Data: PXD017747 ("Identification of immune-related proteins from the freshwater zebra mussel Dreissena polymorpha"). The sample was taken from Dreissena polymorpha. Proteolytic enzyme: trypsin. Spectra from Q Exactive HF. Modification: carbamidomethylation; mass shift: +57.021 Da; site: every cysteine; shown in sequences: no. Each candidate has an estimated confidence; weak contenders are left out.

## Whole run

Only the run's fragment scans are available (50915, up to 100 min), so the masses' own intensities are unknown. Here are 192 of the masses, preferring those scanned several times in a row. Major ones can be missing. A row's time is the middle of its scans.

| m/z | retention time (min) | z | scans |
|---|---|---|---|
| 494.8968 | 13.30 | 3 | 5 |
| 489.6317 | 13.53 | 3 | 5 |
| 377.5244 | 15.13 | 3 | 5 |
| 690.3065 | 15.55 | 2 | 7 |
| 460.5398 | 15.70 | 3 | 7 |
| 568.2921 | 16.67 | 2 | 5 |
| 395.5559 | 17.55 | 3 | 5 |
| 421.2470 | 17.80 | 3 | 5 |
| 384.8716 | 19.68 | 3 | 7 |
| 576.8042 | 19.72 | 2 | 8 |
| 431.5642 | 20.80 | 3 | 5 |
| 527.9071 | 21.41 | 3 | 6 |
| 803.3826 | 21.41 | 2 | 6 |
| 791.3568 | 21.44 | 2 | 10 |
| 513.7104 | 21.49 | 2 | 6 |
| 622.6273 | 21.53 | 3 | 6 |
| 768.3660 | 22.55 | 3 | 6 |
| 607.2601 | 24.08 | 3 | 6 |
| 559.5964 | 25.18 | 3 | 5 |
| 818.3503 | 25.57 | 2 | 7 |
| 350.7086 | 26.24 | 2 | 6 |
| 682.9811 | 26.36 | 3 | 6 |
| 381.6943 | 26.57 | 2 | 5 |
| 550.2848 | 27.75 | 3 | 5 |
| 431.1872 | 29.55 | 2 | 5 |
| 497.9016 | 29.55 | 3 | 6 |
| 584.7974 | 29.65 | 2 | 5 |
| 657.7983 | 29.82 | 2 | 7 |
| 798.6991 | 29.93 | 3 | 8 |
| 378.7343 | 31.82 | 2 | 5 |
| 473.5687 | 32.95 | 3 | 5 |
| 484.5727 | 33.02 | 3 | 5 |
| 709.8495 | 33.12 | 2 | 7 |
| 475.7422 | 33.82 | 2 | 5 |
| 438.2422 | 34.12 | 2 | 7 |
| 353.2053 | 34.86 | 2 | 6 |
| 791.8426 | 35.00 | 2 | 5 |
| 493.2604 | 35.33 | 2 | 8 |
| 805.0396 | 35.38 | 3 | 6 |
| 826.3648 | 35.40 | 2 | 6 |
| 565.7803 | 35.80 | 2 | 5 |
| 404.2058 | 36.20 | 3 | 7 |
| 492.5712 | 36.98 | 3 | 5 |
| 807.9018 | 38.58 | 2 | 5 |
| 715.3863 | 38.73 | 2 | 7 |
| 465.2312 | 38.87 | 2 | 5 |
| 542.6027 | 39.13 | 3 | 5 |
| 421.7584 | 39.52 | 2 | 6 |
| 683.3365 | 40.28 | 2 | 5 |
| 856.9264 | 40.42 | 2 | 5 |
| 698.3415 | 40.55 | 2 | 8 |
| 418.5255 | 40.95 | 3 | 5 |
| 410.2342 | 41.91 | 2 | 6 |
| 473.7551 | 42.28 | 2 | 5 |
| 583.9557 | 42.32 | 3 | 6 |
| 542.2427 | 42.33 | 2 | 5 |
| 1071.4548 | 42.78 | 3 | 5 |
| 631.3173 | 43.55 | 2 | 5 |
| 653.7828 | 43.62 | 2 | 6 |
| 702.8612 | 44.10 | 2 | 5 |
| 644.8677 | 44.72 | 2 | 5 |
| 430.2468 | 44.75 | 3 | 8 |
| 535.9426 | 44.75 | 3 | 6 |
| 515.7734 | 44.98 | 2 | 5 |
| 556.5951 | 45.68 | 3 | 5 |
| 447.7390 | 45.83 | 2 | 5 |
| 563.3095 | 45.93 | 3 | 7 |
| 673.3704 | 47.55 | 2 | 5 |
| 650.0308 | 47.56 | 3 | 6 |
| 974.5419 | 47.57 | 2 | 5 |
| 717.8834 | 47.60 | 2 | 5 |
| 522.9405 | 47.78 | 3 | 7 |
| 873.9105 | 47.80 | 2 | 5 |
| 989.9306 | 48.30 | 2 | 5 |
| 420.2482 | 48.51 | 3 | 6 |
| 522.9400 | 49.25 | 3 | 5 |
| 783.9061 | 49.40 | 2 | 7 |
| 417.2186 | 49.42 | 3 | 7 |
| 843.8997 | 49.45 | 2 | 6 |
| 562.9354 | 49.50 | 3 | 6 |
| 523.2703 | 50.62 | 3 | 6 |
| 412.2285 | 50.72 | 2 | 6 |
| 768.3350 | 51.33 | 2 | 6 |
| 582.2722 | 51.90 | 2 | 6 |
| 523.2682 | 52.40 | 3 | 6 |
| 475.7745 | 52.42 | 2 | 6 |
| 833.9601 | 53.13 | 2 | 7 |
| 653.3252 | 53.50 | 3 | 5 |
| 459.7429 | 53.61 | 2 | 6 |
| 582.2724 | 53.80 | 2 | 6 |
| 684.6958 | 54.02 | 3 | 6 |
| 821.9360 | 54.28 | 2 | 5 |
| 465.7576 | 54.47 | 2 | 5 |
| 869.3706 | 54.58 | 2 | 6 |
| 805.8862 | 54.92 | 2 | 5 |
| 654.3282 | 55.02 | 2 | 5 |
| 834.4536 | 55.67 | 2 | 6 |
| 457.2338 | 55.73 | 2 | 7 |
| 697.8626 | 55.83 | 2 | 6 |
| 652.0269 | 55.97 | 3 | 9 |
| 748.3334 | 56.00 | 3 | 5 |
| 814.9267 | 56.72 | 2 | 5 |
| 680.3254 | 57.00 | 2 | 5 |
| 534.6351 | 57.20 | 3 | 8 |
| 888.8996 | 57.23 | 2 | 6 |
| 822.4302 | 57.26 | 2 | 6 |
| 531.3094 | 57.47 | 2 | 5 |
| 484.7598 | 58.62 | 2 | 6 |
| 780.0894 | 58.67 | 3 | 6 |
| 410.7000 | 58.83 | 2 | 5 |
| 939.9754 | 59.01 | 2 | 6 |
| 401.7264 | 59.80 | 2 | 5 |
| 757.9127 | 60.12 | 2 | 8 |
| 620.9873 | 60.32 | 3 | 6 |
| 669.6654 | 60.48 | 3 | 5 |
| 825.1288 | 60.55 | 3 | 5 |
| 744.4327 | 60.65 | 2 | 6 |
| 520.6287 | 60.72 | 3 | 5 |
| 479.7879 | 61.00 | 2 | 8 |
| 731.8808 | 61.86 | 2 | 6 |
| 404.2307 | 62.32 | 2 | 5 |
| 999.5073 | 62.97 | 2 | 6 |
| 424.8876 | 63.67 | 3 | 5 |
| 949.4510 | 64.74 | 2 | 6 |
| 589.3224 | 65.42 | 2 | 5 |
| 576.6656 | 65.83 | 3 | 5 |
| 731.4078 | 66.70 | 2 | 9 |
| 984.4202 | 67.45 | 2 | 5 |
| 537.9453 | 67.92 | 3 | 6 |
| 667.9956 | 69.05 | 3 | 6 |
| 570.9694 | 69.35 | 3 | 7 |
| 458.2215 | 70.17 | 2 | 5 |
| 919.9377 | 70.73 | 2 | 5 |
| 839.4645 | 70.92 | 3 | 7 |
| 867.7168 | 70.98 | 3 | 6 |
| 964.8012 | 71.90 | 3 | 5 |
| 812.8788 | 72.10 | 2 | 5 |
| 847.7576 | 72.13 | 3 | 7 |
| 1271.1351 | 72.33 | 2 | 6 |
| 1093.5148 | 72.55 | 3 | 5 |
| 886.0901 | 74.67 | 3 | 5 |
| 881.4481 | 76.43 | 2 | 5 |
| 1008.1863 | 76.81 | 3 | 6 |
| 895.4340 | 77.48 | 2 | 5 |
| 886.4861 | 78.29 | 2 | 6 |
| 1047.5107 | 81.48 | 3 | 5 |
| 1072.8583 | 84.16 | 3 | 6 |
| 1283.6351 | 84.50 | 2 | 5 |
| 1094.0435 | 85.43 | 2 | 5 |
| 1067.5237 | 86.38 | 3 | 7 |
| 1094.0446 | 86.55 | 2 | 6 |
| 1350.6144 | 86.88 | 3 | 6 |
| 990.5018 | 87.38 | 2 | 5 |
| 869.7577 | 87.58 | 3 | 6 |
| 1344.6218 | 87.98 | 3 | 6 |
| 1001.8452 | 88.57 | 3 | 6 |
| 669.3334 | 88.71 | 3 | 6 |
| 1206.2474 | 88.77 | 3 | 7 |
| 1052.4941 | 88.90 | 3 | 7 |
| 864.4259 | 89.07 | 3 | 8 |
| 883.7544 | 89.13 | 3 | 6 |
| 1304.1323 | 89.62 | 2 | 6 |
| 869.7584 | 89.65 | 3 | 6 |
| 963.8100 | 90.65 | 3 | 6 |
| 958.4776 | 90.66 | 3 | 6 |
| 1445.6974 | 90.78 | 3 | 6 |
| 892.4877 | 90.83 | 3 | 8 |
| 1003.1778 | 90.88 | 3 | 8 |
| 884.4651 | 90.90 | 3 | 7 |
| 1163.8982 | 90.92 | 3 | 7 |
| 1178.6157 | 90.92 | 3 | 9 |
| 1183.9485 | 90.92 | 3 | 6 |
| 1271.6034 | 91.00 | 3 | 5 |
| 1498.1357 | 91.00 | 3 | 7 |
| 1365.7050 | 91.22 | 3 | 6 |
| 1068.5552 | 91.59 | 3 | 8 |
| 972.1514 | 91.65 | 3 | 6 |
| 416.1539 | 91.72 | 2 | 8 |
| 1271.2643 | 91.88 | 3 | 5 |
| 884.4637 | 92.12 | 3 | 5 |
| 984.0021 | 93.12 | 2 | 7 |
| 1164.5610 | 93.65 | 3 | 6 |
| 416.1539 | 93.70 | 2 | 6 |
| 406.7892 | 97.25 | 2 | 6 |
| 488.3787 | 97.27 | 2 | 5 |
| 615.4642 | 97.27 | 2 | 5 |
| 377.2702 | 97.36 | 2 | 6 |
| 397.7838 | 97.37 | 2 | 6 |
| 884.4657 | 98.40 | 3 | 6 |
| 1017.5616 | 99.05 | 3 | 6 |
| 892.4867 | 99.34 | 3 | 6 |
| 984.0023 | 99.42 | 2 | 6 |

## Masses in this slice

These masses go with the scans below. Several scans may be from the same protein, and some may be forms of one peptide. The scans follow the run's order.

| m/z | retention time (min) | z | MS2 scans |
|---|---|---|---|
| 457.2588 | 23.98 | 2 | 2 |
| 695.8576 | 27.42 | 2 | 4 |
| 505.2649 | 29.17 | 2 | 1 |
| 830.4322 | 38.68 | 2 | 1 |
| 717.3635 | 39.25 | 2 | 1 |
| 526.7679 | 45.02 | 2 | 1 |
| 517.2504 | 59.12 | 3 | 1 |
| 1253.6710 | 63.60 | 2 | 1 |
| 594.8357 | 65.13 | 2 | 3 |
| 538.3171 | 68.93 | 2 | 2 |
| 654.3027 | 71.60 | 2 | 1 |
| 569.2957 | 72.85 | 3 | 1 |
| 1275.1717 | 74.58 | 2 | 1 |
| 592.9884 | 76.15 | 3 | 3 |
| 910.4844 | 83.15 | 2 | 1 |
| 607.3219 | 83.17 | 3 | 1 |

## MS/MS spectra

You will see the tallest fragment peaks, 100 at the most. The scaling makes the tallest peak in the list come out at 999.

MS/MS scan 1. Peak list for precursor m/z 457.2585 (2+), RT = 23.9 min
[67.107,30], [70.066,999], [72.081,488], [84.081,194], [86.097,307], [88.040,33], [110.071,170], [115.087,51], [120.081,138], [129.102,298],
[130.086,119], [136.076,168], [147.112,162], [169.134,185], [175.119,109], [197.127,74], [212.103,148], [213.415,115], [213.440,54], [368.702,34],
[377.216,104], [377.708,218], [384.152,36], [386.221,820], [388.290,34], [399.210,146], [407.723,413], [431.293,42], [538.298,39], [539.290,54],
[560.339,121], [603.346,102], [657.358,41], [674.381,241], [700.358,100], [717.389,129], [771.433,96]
Ions assigned: 147.112: y1 +K; 431.293: y3 +K[Carbamyl]L; 603.346: y5 +GD; 717.389: y6 +N; 407.723: y7(2+) +P; 197.127: b2 +VP; 129.102: y1-H2O; 130.086: y1-NH3; 700.358: y6-NH3; 399.210: y7-NH3(2+); 169.134: a2; 212.103: int PN; 384.152: int PNGD; 70.066: immonium P; 72.081: immonium V; 84.081: immonium K-NH3; 86.097: immonium L/I; 88.040: immonium D
Peptide matches:
  VPNGDK[Carbamyl]LK - 50%
  [Carbamyl]-VPNGDKLK - 35%
  another sequence or form - 15%
The doubt is over which residue is modified.
From: a variant or close relative of NTR domain-containing protein (DPMN_172131, A0A9D4E2J1)

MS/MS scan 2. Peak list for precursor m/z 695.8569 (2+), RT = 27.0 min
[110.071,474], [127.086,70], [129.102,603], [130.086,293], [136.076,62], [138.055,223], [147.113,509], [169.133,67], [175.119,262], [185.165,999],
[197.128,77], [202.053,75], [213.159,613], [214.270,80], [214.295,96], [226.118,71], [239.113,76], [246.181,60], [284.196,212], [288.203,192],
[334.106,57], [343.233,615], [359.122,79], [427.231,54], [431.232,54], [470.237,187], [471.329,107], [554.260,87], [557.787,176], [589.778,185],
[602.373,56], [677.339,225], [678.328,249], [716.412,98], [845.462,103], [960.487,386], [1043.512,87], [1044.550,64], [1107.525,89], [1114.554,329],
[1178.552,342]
Ions assigned: 147.113: y1 +K; 246.181: y2 +V; 343.233: y3 +P; 471.329: y4 +K; 602.373: y5 +M; 716.412: y6 +N; 845.462: y7 +E; 960.487: y8 +D; 1107.525: y9 +M[Oxidation]; 554.260: y9(2+); 1178.552: y10 +A; 589.778: y10(2+); 213.159: b2 +VL; 284.196: b3 +A; 431.232: b4 +M[Oxidation]; 129.102: y1-H2O; 130.086: y1-NH3; 1043.512: y9-CH4SO; 1114.554: y10-CH4SO; 185.165: a2; 169.133: int PV-CO; 197.128: int PV; 334.106: int AM[Oxidation]D; 359.122: int DEN
Peptide matches:
  VLAM[Oxidation]DENMKPVK - 99%
From: NTR domain-containing protein (DPMN_172131, A0A9D4E2J1)

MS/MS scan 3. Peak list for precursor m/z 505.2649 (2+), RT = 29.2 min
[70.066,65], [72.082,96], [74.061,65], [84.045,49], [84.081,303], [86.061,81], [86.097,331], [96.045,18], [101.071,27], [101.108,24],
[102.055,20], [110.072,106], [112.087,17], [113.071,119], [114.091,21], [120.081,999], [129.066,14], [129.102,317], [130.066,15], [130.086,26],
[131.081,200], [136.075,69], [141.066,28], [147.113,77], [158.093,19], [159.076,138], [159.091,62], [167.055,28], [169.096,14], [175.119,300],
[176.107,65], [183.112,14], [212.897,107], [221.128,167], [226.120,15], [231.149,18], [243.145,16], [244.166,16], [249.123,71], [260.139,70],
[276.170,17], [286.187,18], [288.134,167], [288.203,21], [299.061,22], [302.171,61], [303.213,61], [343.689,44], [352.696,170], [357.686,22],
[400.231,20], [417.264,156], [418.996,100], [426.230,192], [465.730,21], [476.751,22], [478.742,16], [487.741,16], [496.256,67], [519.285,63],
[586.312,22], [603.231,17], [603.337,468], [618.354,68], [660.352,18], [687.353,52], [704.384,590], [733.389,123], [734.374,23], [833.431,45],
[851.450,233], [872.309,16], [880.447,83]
Ions assigned: 175.119: y1 +R; 303.213: y2 +K; 603.337: y4 +WN; 302.171: y4(2+); 704.384: y5 +T; 352.696: y5(2+); 851.450: y6 +F; 426.230: y6(2+); 476.751: y7(2+) +T; 159.076: b2 +GT; 158.093: y1-NH3; 286.187: y2-NH3; 400.231: y3-NH3; 586.312: y4-NH3; 687.353: y5-NH3; 343.689: y5-H2O(2+); 141.066: b2-H2O; 288.134: b3-H2O; 131.081: a2; 496.256: p-H2O(2+); 221.128: int TF-CO; 243.145: int NK; 249.123: int TF; 74.061: immonium T; 84.081: immonium K-NH3; 101.108: immonium K; 112.087: immonium R-NH3; 120.081: immonium F; 159.091: immonium W
Peptide matches:
  GTFTWNKR - 99%
From: Secreted protein (DPMN_123999, A0A9D4GVC5)
Another precursor seems to contribute: KFDVTVSGR (2+, m/z 504.78): 276.170: b2; 519.285: y5; 618.354: y6; 733.389: y7; 880.447: y8

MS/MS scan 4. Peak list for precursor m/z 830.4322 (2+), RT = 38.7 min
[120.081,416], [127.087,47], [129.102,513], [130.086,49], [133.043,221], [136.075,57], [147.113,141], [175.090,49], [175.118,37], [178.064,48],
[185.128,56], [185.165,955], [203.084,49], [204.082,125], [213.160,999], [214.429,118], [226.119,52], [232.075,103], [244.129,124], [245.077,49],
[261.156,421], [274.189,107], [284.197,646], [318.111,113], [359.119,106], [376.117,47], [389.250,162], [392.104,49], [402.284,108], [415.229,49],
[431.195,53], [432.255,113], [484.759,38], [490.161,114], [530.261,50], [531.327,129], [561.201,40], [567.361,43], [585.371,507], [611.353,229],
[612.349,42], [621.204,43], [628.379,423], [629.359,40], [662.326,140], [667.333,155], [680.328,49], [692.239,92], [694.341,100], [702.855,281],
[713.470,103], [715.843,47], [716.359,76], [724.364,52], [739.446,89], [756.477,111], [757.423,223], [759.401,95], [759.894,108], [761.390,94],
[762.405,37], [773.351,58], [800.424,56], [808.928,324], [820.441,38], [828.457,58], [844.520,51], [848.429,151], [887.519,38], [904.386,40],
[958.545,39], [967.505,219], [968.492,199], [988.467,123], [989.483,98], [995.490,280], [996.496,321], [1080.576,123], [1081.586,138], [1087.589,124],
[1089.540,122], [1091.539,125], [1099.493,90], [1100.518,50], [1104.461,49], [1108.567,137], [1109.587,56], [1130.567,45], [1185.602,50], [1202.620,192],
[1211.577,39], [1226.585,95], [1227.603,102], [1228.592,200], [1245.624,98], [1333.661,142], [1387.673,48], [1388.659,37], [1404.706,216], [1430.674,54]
Relative to scan 2, this peptide measures about 269.15 Da heavier. The peaks in common include scan 2's b2, b3 and y1. Shifted by that mass, divided by the ion's charge: scan 2's y10(2+) to 724.364 (y12(2+) here).
Ions assigned: 147.113: y1 +K; 261.156: y2 +N; 432.255: y3 +K[Carbamyl]; 531.327: y4 +V; 628.379: y5 +P; 756.477: y6 +K; 887.519: y7 +M; 1245.624: y10 +DEN; 724.364: y12(2+) +AM; 213.160: b2 +VL; 284.197: b3 +A; 530.261: b5 +MD; 773.351: b7 +EN; 904.386: b8 +M; 1228.592: b11 +KPV; 129.102: y1-H2O; 130.086: y1-NH3; 244.129: y2-NH3; 415.229: y3-NH3; 611.353: y5-NH3; 739.446: y6-NH3; 1227.603: y10-H2O; 680.328: y11-NH3(2+); 1430.674: y12-NH3; 715.843: y12-NH3(2+); 1211.577: b11-NH3; 185.165: a2; 318.111: int AMD; 359.119: int DEN; 376.117: int MDE; 431.195: int LAMD; 490.161: int MDEN
Peptide matches:
  VLAMDENMKPVK[Carbamyl]NK - 60%
  VLAMDENMK[Carbamyl]PVKNK - 25%
  [Carbamyl]-VLAMDENMKPVKNK - 5%
The doubt is over which residue is modified.
From: NTR domain-containing protein (DPMN_172131, A0A9D4E2J1)

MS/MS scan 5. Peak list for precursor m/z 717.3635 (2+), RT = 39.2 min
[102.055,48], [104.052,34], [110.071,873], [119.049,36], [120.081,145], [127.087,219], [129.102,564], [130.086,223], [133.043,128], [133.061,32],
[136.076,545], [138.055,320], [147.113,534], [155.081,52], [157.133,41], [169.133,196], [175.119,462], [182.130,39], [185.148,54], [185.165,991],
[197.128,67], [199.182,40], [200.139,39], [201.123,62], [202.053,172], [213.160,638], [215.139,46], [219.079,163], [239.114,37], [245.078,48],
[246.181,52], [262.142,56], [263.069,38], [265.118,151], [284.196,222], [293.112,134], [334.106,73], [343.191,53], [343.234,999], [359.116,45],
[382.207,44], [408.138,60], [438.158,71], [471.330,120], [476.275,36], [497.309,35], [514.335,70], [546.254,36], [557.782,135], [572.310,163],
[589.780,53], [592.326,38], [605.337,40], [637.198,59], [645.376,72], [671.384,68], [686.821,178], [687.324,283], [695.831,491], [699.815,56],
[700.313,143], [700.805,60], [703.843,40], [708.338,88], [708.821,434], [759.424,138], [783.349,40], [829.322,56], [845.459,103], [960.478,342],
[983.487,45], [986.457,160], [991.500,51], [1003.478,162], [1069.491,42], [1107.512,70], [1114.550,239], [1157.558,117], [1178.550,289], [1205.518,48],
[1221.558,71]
Compared with scan 2, the neutral mass is about 43.01 Da heavier. Recurring here: that scan's b2, b3, y1, y2 and y3. Shifted by that mass: scan 2's y4 to 514.335, y5 to 645.376, y6 to 759.424, y8 to 1003.478, y10 to 1221.558.
Ions assigned: 147.113: y1 +K; 246.181: y2 +V; 343.234: y3 +P; 514.335: y4 +K[Carbamyl]; 645.376: y5 +M; 759.424: y6 +N; 1003.478: y8 +DE; 1221.558: y10 +AM[Oxidation]; 213.160: b2 +VL; 284.196: b3 +A; 546.254: b5 +M[Oxidation]D; 129.102: y1-H2O; 130.086: y1-NH3; 497.309: y4-NH3; 986.457: y8-NH3; 1157.558: y10-CH4SO; 185.165: a2; 334.106: int AM[Oxidation]D; 102.055: immonium E; 104.052: immonium M
Peptide matches:
  VLAM[Oxidation]DENMK[Carbamyl]PVK - 90%
From: NTR domain-containing protein (DPMN_172131, A0A9D4E2J1)

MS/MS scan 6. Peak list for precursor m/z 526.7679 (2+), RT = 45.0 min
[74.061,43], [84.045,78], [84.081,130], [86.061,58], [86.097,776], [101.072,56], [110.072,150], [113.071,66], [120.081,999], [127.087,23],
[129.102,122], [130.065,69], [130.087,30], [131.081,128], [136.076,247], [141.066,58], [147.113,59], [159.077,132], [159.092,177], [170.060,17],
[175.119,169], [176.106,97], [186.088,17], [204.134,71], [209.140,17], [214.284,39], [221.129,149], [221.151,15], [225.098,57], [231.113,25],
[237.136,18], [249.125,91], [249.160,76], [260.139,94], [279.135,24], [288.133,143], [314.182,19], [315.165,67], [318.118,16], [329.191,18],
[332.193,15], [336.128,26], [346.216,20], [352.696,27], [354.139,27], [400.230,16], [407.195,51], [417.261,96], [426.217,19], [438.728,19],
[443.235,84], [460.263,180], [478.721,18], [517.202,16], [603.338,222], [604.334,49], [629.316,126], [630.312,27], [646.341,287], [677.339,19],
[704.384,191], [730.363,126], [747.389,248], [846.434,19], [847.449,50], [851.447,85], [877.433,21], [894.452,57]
Against scan 3, the neutral mass is about 43.01 Da heavier. Shared peaks include scan 3's b2 and y1. Moved by the same mass: scan 3's y2 to 346.216, y4 to 646.341, y5 to 747.389, y6 to 894.452.
Ions assigned: 175.119: y1 +R; 346.216: y2 +K[Carbamyl]; 460.263: y3 +N; 646.341: y4 +W; 747.389: y5 +T; 894.452: y6 +F; 159.077: b2 +GT; 407.195: b4 +FT; 329.191: y2-NH3; 443.235: y3-NH3; 629.316: y4-NH3; 730.363: y5-NH3; 877.433: y6-NH3; 438.728: y6-H2O(2+); 141.066: b2-H2O; 288.133: b3-H2O; 131.081: a2; 221.129: int TF-CO; 231.113: int TF-H2O; 249.125: int TF; 74.061: immonium T; 120.081: immonium F; 159.092: immonium W
Peptide matches:
  GTFTWNK[Carbamyl]R - 90%
From: Secreted protein (DPMN_123999, A0A9D4GVC5)

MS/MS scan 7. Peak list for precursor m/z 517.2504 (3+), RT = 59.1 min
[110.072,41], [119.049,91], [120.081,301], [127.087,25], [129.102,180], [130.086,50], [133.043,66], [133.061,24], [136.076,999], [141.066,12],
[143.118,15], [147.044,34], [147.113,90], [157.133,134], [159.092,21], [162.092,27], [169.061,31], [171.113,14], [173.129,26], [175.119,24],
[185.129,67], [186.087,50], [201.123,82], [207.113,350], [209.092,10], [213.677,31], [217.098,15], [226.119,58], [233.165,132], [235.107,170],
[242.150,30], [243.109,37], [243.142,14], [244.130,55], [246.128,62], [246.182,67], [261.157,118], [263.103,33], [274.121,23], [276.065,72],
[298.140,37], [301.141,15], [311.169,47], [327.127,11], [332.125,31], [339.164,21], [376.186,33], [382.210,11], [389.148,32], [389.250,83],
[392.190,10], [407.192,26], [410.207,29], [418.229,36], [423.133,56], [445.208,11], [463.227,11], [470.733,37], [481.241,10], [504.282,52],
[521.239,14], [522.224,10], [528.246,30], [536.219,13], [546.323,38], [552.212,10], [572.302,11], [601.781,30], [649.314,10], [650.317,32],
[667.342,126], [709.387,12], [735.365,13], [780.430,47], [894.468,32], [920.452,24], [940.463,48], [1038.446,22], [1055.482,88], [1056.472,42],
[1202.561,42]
Ions assigned: 147.113: y1 +K; 261.157: y2 +N; 389.250: y3 +K; 504.282: y4 +D; 667.342: y5 +Y; 780.430: y6 +I; 940.463: y7 +C; 470.733: y7(2+); 1055.482: y8 +D; 528.246: y8(2+); 1202.561: y9 +F; 601.781: y9(2+); 235.107: b2 +YA; 129.102: y1-H2O; 130.086: y1-NH3; 244.130: y2-NH3; 650.317: y5-NH3; 382.210: y6-NH3(2+); 1038.446: y8-NH3; 649.314: y10-H2O(2+); 217.098: b2-H2O; 207.113: a2; 157.133: int AL-CO; 185.129: int AL; 246.128: int CI-CO; 263.103: int FD; 274.121: int CI; 276.065: int DC; 376.186: int LFD; 389.148: int DCI; 407.192: int YDK; 423.133: int FDC; 521.239: int YDKN; 536.219: int LFDC; 552.212: int DCIY; 120.081: immonium F; 133.043: immonium C(cam); 136.076: immonium Y
Peptide matches:
  YALFDCIYDKNK - 99%
From: ADF-H domain-containing protein (DPMN_051335, A0A9D4CIT1)

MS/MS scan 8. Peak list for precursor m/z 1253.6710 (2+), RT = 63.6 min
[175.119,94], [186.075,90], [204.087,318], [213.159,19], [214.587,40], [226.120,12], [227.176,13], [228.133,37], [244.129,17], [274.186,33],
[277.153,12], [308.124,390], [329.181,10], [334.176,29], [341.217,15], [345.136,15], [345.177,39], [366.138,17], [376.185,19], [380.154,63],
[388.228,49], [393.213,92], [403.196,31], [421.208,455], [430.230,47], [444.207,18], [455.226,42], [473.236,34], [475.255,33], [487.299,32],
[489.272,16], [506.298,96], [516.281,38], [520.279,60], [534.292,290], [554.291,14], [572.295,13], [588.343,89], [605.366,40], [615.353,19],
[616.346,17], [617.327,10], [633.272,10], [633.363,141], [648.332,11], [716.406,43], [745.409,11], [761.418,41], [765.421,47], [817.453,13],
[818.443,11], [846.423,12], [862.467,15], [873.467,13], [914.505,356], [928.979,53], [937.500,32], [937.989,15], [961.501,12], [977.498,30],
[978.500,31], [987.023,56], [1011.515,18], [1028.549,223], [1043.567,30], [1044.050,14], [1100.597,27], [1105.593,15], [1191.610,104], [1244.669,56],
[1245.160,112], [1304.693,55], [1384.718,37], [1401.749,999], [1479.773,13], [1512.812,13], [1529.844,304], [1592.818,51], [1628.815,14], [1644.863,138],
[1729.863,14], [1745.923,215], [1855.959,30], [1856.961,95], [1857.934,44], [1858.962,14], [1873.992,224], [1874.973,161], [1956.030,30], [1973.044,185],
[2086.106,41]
Ions assigned: 175.119: y1 +R; 274.186: y2 +V; 388.228: y3 +N; 487.299: y4 +V; 588.343: y5 +T; 716.406: y6 +Q; 817.453: y7 +T; 914.505: y8 +P; 1028.549: y9 +N; 1191.610: y10 +Y; 1304.693: y11 +L; 1401.749: y12 +P; 1529.844: y13 +K; 765.421: y13(2+); 1644.863: y14 +D; 1745.923: y15 +T; 873.467: y15(2+); 1873.992: y16 +Q; 937.500: y16(2+); 1973.044: y17 +V; 987.023: y17(2+); 2086.106: y18 +I; 1043.567: y18(2+); 308.124: b3 +SGY; 421.208: b4 +L; 534.292: b5 +I; 633.363: b6 +V; 761.418: b7 +Q; 862.467: b8 +T; 977.498: b9 +D; 1105.593: b10 +K; 1592.818: b14; 1011.515: y9-NH3; 1384.718: y12-NH3; 1512.812: y13-NH3; 1855.959: y16-H2O; 1856.961: y16-NH3; 928.979: y16-NH3(2+); 1956.030: y17-NH3; 978.500: y17-NH3(2+); 403.196: b4-H2O; 516.281: b5-H2O; 615.353: b6-H2O; 393.213: a4; 506.298: a5; 605.366: a6; 1244.669: p-H2O(2+); 1245.160: p-NH3(2+); 213.159: int IV; 227.176: int LI; 228.133: int VQ; 244.129: int DK; 277.153: int YL; 329.181: int VQT; 334.176: int GYL; 341.217: int IVQ; 345.177: int TDK; 430.230: int TQTV; 444.207: int VQTD; 473.236: int QTDK
Peptide matches:
  SGYLIVQTDKPLYNPTQTVNVR - 99%
From: NTR domain-containing protein (DPMN_172131, A0A9D4E2J1)

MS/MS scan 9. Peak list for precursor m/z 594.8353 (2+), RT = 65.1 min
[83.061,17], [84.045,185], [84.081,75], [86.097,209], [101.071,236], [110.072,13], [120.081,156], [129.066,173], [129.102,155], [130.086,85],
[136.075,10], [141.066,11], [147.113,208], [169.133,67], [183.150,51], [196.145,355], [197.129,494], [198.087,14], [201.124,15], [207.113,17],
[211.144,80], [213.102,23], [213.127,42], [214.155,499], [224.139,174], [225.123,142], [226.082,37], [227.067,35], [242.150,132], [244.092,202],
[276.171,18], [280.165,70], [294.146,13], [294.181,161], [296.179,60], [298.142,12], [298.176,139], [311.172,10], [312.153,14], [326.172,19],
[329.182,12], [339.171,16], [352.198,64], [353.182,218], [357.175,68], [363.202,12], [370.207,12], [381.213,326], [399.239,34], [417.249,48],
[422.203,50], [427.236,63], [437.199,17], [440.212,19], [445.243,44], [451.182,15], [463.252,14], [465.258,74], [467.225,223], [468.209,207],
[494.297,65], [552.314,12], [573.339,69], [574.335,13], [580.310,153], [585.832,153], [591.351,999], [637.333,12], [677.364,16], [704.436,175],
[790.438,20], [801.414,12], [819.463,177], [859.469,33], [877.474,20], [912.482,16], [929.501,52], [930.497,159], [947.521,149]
Ions assigned: 147.113: y1 +K; 294.181: y2 +F; 381.213: y3 +S; 494.297: y4 +L; 591.351: y5 +P; 296.179: y5(2+); 704.436: y6 +I; 819.463: y7 +D; 947.521: y8 +Q; 242.150: b2 +QI; 370.207: b3 +Q; 129.102: y1-H2O; 130.086: y1-NH3; 276.171: y2-H2O; 363.202: y3-H2O; 573.339: y5-H2O; 929.501: y8-H2O; 930.497: y8-NH3; 465.258: y8-H2O(2+); 224.139: b2-H2O; 225.123: b2-NH3; 352.198: b3-H2O; 353.182: b3-NH3; 467.225: b4-H2O; 468.209: b4-NH3; 580.310: b5-H2O; 677.364: b6-H2O; 877.474: b8-H2O; 101.071: a1; 214.155: a2; 585.832: p-H2O(2+); 183.150: int IP-CO; 201.124: int LS; 211.144: int IP; 244.092: int QD; 280.165: int PLS-H2O; 298.176: int PLS; 326.172: int DIP; 357.175: int IQD; 445.243: int PLSF; 84.045: immonium Q-NH3; 84.081: immonium K-NH3; 86.097: immonium L/I; 120.081: immonium F
Peptide matches:
  QIQDIPLSFK - 99%
From: NTR domain-containing protein (DPMN_172131, A0A9D4E2J1)

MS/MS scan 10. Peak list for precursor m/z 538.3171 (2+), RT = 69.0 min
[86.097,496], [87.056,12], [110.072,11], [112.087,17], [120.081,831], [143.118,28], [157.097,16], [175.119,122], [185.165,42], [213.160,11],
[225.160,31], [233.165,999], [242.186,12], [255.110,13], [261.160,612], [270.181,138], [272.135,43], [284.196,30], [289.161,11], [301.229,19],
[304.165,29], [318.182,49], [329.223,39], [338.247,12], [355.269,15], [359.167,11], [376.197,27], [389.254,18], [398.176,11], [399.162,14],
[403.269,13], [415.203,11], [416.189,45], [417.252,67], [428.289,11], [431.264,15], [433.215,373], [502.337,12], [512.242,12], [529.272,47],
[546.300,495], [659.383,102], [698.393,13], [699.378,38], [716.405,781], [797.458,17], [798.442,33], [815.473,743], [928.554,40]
Ions assigned: 175.119: y1 +R; 289.161: y2 +N; 376.197: y3 +S; 433.215: y4 +G; 546.300: y5 +L; 659.383: y6 +I; 716.405: y7 +G; 815.473: y8 +V; 928.554: y9 +L; 261.160: b2 +FL; 417.252: b4 +VG; 272.135: y2-NH3; 359.167: y3-NH3; 415.203: y4-H2O; 416.189: y4-NH3; 529.272: y5-NH3; 698.393: y7-H2O; 699.378: y7-NH3; 797.458: y8-H2O; 798.442: y8-NH3; 233.165: a2; 389.254: a4; 157.097: int VG; 185.165: int LV-CO; 213.160: int LV; 270.181: int LVG; 284.196: int GIL; 86.097: immonium L/I; 87.056: immonium N; 112.087: immonium R-NH3; 120.081: immonium F
Peptide matches:
  FLVGILGSNR - 99%
From: NTR domain-containing protein (DPMN_172131, A0A9D4E2J1)

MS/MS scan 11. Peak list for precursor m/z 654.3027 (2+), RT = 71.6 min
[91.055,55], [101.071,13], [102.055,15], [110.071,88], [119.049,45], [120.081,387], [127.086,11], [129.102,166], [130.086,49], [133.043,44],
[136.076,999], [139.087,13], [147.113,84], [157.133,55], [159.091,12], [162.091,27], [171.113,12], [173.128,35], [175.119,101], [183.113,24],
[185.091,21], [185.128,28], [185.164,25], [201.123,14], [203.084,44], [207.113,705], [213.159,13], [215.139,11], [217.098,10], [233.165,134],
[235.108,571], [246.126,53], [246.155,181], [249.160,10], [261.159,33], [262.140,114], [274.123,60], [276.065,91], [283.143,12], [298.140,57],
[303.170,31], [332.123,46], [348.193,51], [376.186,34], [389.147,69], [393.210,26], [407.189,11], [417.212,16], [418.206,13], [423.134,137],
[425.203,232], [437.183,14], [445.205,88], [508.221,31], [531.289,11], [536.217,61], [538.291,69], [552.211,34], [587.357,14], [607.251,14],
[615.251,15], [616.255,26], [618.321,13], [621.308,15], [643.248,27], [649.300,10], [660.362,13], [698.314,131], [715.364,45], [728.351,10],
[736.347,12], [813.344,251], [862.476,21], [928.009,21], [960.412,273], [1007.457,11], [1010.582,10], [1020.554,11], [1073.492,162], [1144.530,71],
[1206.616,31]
Against scan 7, the neutral mass is about 242.14 Da lighter. Shared peaks include that scan's b2 and y1. Shifted by that mass: that scan's y4 to 262.140 (y2 here), y5 to 425.203 (y3 here), y6 to 538.291 (y4 here), y7 to 698.314 (y5 here), y8 to 813.344 (y6 here).
Ions assigned: 147.113: y1 +K; 262.140: y2 +D; 425.203: y3 +Y; 538.291: y4 +I; 698.314: y5 +C; 813.344: y6 +D; 960.412: y7 +F; 1073.492: y8 +L; 1144.530: y9 +A; 235.108: b2 +YA; 348.193: b3 +L; 129.102: y1-H2O; 130.086: y1-NH3; 407.189: y3-H2O; 217.098: b2-H2O; 207.113: a2; 157.133: int AL-CO; 185.128: int AL; 233.165: int LF-CO; 246.126: int CI-CO; 261.159: int LF; 274.123: int CI; 276.065: int DC; 376.186: int LFD; 389.147: int DCI; 423.134: int FDC; 437.183: int CIY; 536.217: int LFDC; 552.211: int DCIY; 120.081: immonium F; 133.043: immonium C(cam); 136.076: immonium Y
Peptide matches:
  YALFDCIYDK - 99%
From: ADF-H domain-containing protein (DPMN_051335, A0A9D4CIT1)

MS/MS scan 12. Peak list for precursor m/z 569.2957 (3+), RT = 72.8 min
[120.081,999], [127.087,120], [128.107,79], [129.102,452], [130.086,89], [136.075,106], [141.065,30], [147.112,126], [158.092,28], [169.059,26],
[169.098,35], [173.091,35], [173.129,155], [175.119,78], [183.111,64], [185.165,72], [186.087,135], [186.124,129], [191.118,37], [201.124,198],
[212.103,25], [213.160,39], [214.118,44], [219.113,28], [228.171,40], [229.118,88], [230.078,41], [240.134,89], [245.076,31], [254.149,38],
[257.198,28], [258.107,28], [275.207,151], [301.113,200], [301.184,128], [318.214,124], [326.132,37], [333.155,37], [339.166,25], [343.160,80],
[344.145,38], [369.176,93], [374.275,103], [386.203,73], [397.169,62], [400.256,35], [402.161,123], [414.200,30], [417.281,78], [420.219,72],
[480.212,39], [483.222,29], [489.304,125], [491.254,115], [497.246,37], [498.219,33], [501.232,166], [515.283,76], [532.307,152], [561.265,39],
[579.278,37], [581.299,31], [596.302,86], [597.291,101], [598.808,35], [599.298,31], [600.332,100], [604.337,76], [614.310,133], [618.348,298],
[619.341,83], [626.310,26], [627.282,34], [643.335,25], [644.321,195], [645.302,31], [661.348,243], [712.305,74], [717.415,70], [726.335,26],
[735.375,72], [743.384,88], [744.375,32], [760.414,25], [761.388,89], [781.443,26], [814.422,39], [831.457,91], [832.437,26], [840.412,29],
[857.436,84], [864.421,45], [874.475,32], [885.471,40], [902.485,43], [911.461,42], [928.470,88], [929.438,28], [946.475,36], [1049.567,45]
Ions assigned: 147.112: y1 +K; 318.214: y2 +K[Carbamyl]; 417.281: y3 +V; 532.307: y4 +D; 661.348: y5 +E; 760.414: y6 +V; 874.475: y7 +N; 201.124: b2 +VT; 386.203: b4 +AN; 501.232: b5 +D; 614.310: b6 +L; 761.388: b7 +F; 946.475: b9 +AN; 129.102: y1-H2O; 130.086: y1-NH3; 301.184: y2-NH3; 400.256: y3-NH3; 515.283: y4-NH3; 643.335: y5-H2O; 644.321: y5-NH3; 857.436: y7-NH3; 744.375: y13-H2O(2+); 183.111: b2-H2O; 254.149: b3-H2O; 369.176: b4-NH3; 483.222: b5-H2O; 596.302: b6-H2O; 597.291: b6-NH3; 743.384: b7-H2O; 814.422: b8-H2O; 928.470: b9-H2O; 929.438: b9-NH3; 173.129: a2; 158.092: int AN-CO; 173.091: int TA; 186.087: int AN; 186.124: int NV-CO; 191.118: int FA-CO; 214.118: int NV; 219.113: int FA; 229.118: int DL; 230.078: int ND; 245.076: int ED; 301.113: int AND; 326.132: int VED-H2O; 333.155: int FAN; 343.160: int NDL; 344.145: int VED; 402.161: int TAND; 414.200: int ANDL; 120.081: immonium F
Peptide matches:
  VTANDLFANVEDVK[Carbamyl]K - 90%
From: NTR domain-containing protein (DPMN_172131, A0A9D4E2J1)

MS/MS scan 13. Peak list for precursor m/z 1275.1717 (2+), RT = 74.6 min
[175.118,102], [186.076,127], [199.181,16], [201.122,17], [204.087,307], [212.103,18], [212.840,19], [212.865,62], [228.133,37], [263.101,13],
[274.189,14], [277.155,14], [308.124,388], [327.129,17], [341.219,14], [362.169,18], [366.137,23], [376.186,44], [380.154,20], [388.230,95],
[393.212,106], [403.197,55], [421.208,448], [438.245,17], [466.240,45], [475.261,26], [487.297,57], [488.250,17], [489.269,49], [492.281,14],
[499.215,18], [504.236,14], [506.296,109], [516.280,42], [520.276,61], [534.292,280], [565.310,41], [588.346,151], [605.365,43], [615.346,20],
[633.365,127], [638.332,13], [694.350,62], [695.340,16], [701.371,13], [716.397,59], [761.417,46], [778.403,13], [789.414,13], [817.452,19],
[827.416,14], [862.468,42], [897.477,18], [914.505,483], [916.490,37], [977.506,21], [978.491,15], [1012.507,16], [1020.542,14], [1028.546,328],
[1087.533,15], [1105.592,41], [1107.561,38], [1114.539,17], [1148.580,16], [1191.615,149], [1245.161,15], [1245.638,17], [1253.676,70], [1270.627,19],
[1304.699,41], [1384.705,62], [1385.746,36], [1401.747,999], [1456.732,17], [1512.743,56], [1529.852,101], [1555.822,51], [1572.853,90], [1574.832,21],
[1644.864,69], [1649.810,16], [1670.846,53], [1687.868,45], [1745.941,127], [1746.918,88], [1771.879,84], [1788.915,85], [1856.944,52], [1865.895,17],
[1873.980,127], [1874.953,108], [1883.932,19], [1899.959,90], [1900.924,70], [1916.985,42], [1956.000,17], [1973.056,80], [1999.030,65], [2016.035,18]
Against scan 8, the neutral mass is about 43.00 Da heavier. Shared peaks include scan 8's y5, y6, y7, y8, y9, y10, y11 and y12. Moved by the same mass: scan 8's b10 to 1148.580, y13 to 1572.853, y14 to 1687.868, y15 to 1788.915, y16 to 1916.985.
Ions assigned: 175.118: y1 +R; 274.189: y2 +V; 388.230: y3 +N; 487.297: y4 +V; 588.346: y5 +T; 716.397: y6 +Q; 817.452: y7 +T; 914.505: y8 +P; 1028.546: y9 +N; 1191.615: y10 +Y; 1304.699: y11 +L; 1401.747: y12 +P; 701.371: y12(2+); 1572.853: y13 +K[Carbamyl]; 1687.868: y14 +D; 1788.915: y15 +T; 1916.985: y16 +Q; 2016.035: y17 +V; 308.124: b3 +SGY; 421.208: b4 +L; 534.292: b5 +I; 633.365: b6 +V; 761.417: b7 +Q; 862.468: b8 +T; 977.506: b9 +D; 1148.580: b10 +K[Carbamyl]; 1245.638: b11 +P; 897.477: y8-NH3; 1384.705: y12-NH3; 1555.822: y13-NH3; 778.403: y13-NH3(2+); 1670.846: y14-NH3; 1771.879: y15-NH3; 1899.959: y16-NH3; 1999.030: y17-NH3; 403.197: b4-H2O; 516.280: b5-H2O; 615.346: b6-H2O; 393.212: a4; 506.296: a5; 605.365: a6; 201.122: int TV; 212.103: int NP; 228.133: int VQ; 277.155: int YL; 341.219: int IVQ; 488.250: int PLYN
Peptide matches:
  SGYLIVQTDK[Carbamyl]PLYNPTQTVNVR - 90%
From: NTR domain-containing protein (DPMN_172131, A0A9D4E2J1)

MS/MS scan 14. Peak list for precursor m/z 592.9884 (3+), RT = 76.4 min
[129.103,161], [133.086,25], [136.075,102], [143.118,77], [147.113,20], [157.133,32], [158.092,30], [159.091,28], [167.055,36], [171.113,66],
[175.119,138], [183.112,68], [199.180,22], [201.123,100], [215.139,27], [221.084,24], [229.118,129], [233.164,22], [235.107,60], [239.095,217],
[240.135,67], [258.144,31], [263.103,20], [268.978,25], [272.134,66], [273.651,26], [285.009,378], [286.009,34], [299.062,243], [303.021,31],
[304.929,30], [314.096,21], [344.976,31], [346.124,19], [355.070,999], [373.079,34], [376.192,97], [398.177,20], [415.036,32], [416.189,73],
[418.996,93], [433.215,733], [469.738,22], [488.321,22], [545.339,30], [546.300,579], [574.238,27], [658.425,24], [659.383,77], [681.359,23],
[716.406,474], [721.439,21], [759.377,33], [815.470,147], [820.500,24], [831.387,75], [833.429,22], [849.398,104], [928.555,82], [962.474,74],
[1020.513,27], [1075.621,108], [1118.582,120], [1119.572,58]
Relative to scan 10, the neutral mass is about 701.32 Da heavier. The peaks in common include scan 10's y1, y3, y4, y5, y6, y7, y8 and y9. Moved by the same mass: that scan's b2 to 962.474 (b8 here), b4 to 1118.582 (b10 here).
Ions assigned: 175.119: y1 +R; 376.192: y3 +SN; 433.215: y4 +G; 546.300: y5 +L; 273.651: y5(2+); 659.383: y6 +I; 716.406: y7 +G; 815.470: y8 +V; 928.555: y9 +L; 1075.621: y10 +F; 229.118: b2 +LD; 574.238: b5 +SQ[Deamidated]E; 849.398: b7 +KF; 962.474: b8 +L; 1118.582: b10 +VG; 158.092: y1-NH3; 272.134: y2-NH3; 416.189: y4-NH3; 831.387: b7-H2O; 201.123: a2; 143.118: int GI-CO; 171.113: int GI; 240.135: int EK-H2O; 258.144: int EK; 346.124: int SQ[Deamidated]E; 488.321: int KFLV
Peptide matches:
  LDSQ[Deamidated]EKFLVGILGSNR - 95%
From: NTR domain-containing protein (DPMN_172131, A0A9D4E2J1)

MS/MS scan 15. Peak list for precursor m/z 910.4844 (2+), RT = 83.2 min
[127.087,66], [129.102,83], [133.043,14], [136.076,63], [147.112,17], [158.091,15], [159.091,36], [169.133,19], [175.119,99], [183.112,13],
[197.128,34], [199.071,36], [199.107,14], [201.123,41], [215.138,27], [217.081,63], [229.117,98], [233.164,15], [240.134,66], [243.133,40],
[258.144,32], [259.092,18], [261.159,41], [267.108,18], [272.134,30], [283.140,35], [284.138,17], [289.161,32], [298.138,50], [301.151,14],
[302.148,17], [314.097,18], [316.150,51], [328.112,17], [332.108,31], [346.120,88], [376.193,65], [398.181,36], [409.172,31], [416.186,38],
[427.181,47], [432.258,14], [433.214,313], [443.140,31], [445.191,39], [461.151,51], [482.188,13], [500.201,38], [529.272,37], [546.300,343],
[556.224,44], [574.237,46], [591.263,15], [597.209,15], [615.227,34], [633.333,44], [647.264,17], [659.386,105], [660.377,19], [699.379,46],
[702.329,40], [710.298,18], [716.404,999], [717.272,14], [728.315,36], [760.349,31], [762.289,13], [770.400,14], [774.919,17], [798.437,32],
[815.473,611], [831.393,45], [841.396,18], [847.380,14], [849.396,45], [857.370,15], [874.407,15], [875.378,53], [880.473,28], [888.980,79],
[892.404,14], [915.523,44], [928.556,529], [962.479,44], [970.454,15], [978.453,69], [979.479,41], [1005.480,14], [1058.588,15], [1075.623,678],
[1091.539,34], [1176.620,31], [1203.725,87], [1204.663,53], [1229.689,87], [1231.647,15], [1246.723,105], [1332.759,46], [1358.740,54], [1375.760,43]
Ions assigned: 175.119: y1 +R; 289.161: y2 +N; 376.193: y3 +S; 433.214: y4 +G; 546.300: y5 +L; 659.386: y6 +I; 716.404: y7 +G; 815.473: y8 +V; 928.556: y9 +L; 1075.623: y10 +F; 1203.725: y11 +K; 229.117: b2 +LD; 316.150: b3 +S; 892.404: b7; 1005.480: b8 +L; 158.091: y1-NH3; 272.134: y2-NH3; 416.186: y4-NH3; 529.272: y5-NH3; 699.379: y7-NH3; 1358.740: y12-H2O; 298.138: b3-H2O; 427.181: b4-NH3; 728.315: b6-NH3; 875.378: b7-NH3; 201.123: a2; 233.164: int FL-CO; 240.134: int LGS-H2O; 258.144: int LGS; 261.159: int FL
Peptide matches:
  LDSQE[Carboxy]KFLVGILGSNR - 40%
  another sequence or form - 60%
From: NTR domain-containing protein (DPMN_172131, A0A9D4E2J1), if the peptide is right

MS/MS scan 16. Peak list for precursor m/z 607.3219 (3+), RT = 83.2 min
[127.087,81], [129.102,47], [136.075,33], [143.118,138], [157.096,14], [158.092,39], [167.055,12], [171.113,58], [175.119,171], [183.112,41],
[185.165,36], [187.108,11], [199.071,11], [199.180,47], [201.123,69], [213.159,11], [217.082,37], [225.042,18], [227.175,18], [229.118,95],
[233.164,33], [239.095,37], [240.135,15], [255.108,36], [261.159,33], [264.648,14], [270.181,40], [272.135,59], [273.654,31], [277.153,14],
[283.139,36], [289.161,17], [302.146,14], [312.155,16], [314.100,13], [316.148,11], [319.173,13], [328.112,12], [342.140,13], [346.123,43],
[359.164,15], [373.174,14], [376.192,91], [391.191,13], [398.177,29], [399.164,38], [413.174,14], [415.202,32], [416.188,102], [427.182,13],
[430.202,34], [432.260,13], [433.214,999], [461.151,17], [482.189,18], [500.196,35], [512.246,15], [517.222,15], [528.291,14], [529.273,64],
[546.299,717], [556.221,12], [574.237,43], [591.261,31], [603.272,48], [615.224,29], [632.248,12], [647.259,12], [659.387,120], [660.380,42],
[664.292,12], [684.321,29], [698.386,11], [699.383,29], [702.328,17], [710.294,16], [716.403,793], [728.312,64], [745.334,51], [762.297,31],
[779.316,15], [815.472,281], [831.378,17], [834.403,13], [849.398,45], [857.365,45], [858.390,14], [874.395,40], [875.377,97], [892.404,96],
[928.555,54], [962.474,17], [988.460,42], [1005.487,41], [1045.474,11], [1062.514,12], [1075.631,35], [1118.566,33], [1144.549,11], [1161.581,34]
Ions assigned: no ion series assigned
Peptide matches: none found

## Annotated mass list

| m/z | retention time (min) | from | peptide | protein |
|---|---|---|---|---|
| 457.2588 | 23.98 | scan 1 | VPNGDK[Carbamyl]LK (site uncertain) | a variant or close relative of NTR domain-containing protein (A0A9D4E2J1) |
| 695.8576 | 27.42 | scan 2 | VLAM[Oxidation]DENMKPVK | NTR domain-containing protein (A0A9D4E2J1) |
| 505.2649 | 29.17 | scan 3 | GTFTWNKR | Secreted protein (A0A9D4GVC5) |
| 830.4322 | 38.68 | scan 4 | VLAMDENMKPVK[Carbamyl]NK (site uncertain) | NTR domain-containing protein (A0A9D4E2J1) |
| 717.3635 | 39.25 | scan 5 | VLAM[Oxidation]DENMK[Carbamyl]PVK | NTR domain-containing protein (A0A9D4E2J1) |
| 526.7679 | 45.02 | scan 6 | GTFTWNK[Carbamyl]R | Secreted protein (A0A9D4GVC5) |
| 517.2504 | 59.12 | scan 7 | YALFDCIYDKNK | ADF-H domain-containing protein (A0A9D4CIT1) |
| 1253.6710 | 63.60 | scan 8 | SGYLIVQTDKPLYNPTQTVNVR | NTR domain-containing protein (A0A9D4E2J1) |
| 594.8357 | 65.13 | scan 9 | QIQDIPLSFK | NTR domain-containing protein (A0A9D4E2J1) |
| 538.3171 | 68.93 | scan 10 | FLVGILGSNR | NTR domain-containing protein (A0A9D4E2J1) |
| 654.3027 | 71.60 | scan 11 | YALFDCIYDK | ADF-H domain-containing protein (A0A9D4CIT1) |
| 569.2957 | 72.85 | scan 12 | VTANDLFANVEDVK[Carbamyl]K | NTR domain-containing protein (A0A9D4E2J1) |
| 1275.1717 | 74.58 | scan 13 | SGYLIVQTDK[Carbamyl]PLYNPTQTVNVR | NTR domain-containing protein (A0A9D4E2J1) |
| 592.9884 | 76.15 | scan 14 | LDSQ[Deamidated]EKFLVGILGSNR | NTR domain-containing protein (A0A9D4E2J1) |
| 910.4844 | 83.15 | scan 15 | LDSQE[Carboxy]KFLVGILGSNR (only a guess) | NTR domain-containing protein (A0A9D4E2J1), if the peptide is right |
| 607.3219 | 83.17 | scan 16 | no label | - |

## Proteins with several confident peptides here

- Scans 1, 2, 4, 5, 8, 9, 10, 12, 13 and 14: 8 peptides of NTR domain-containing protein (DPMN_172131, A0A9D4E2J1) or of its close relatives. Scan 15 may belong here too.
- Scans 7 and 11: 2 peptides of ADF-H domain-containing protein (DPMN_051335, A0A9D4CIT1). These scans cover residues 70-81 of its 144 residues.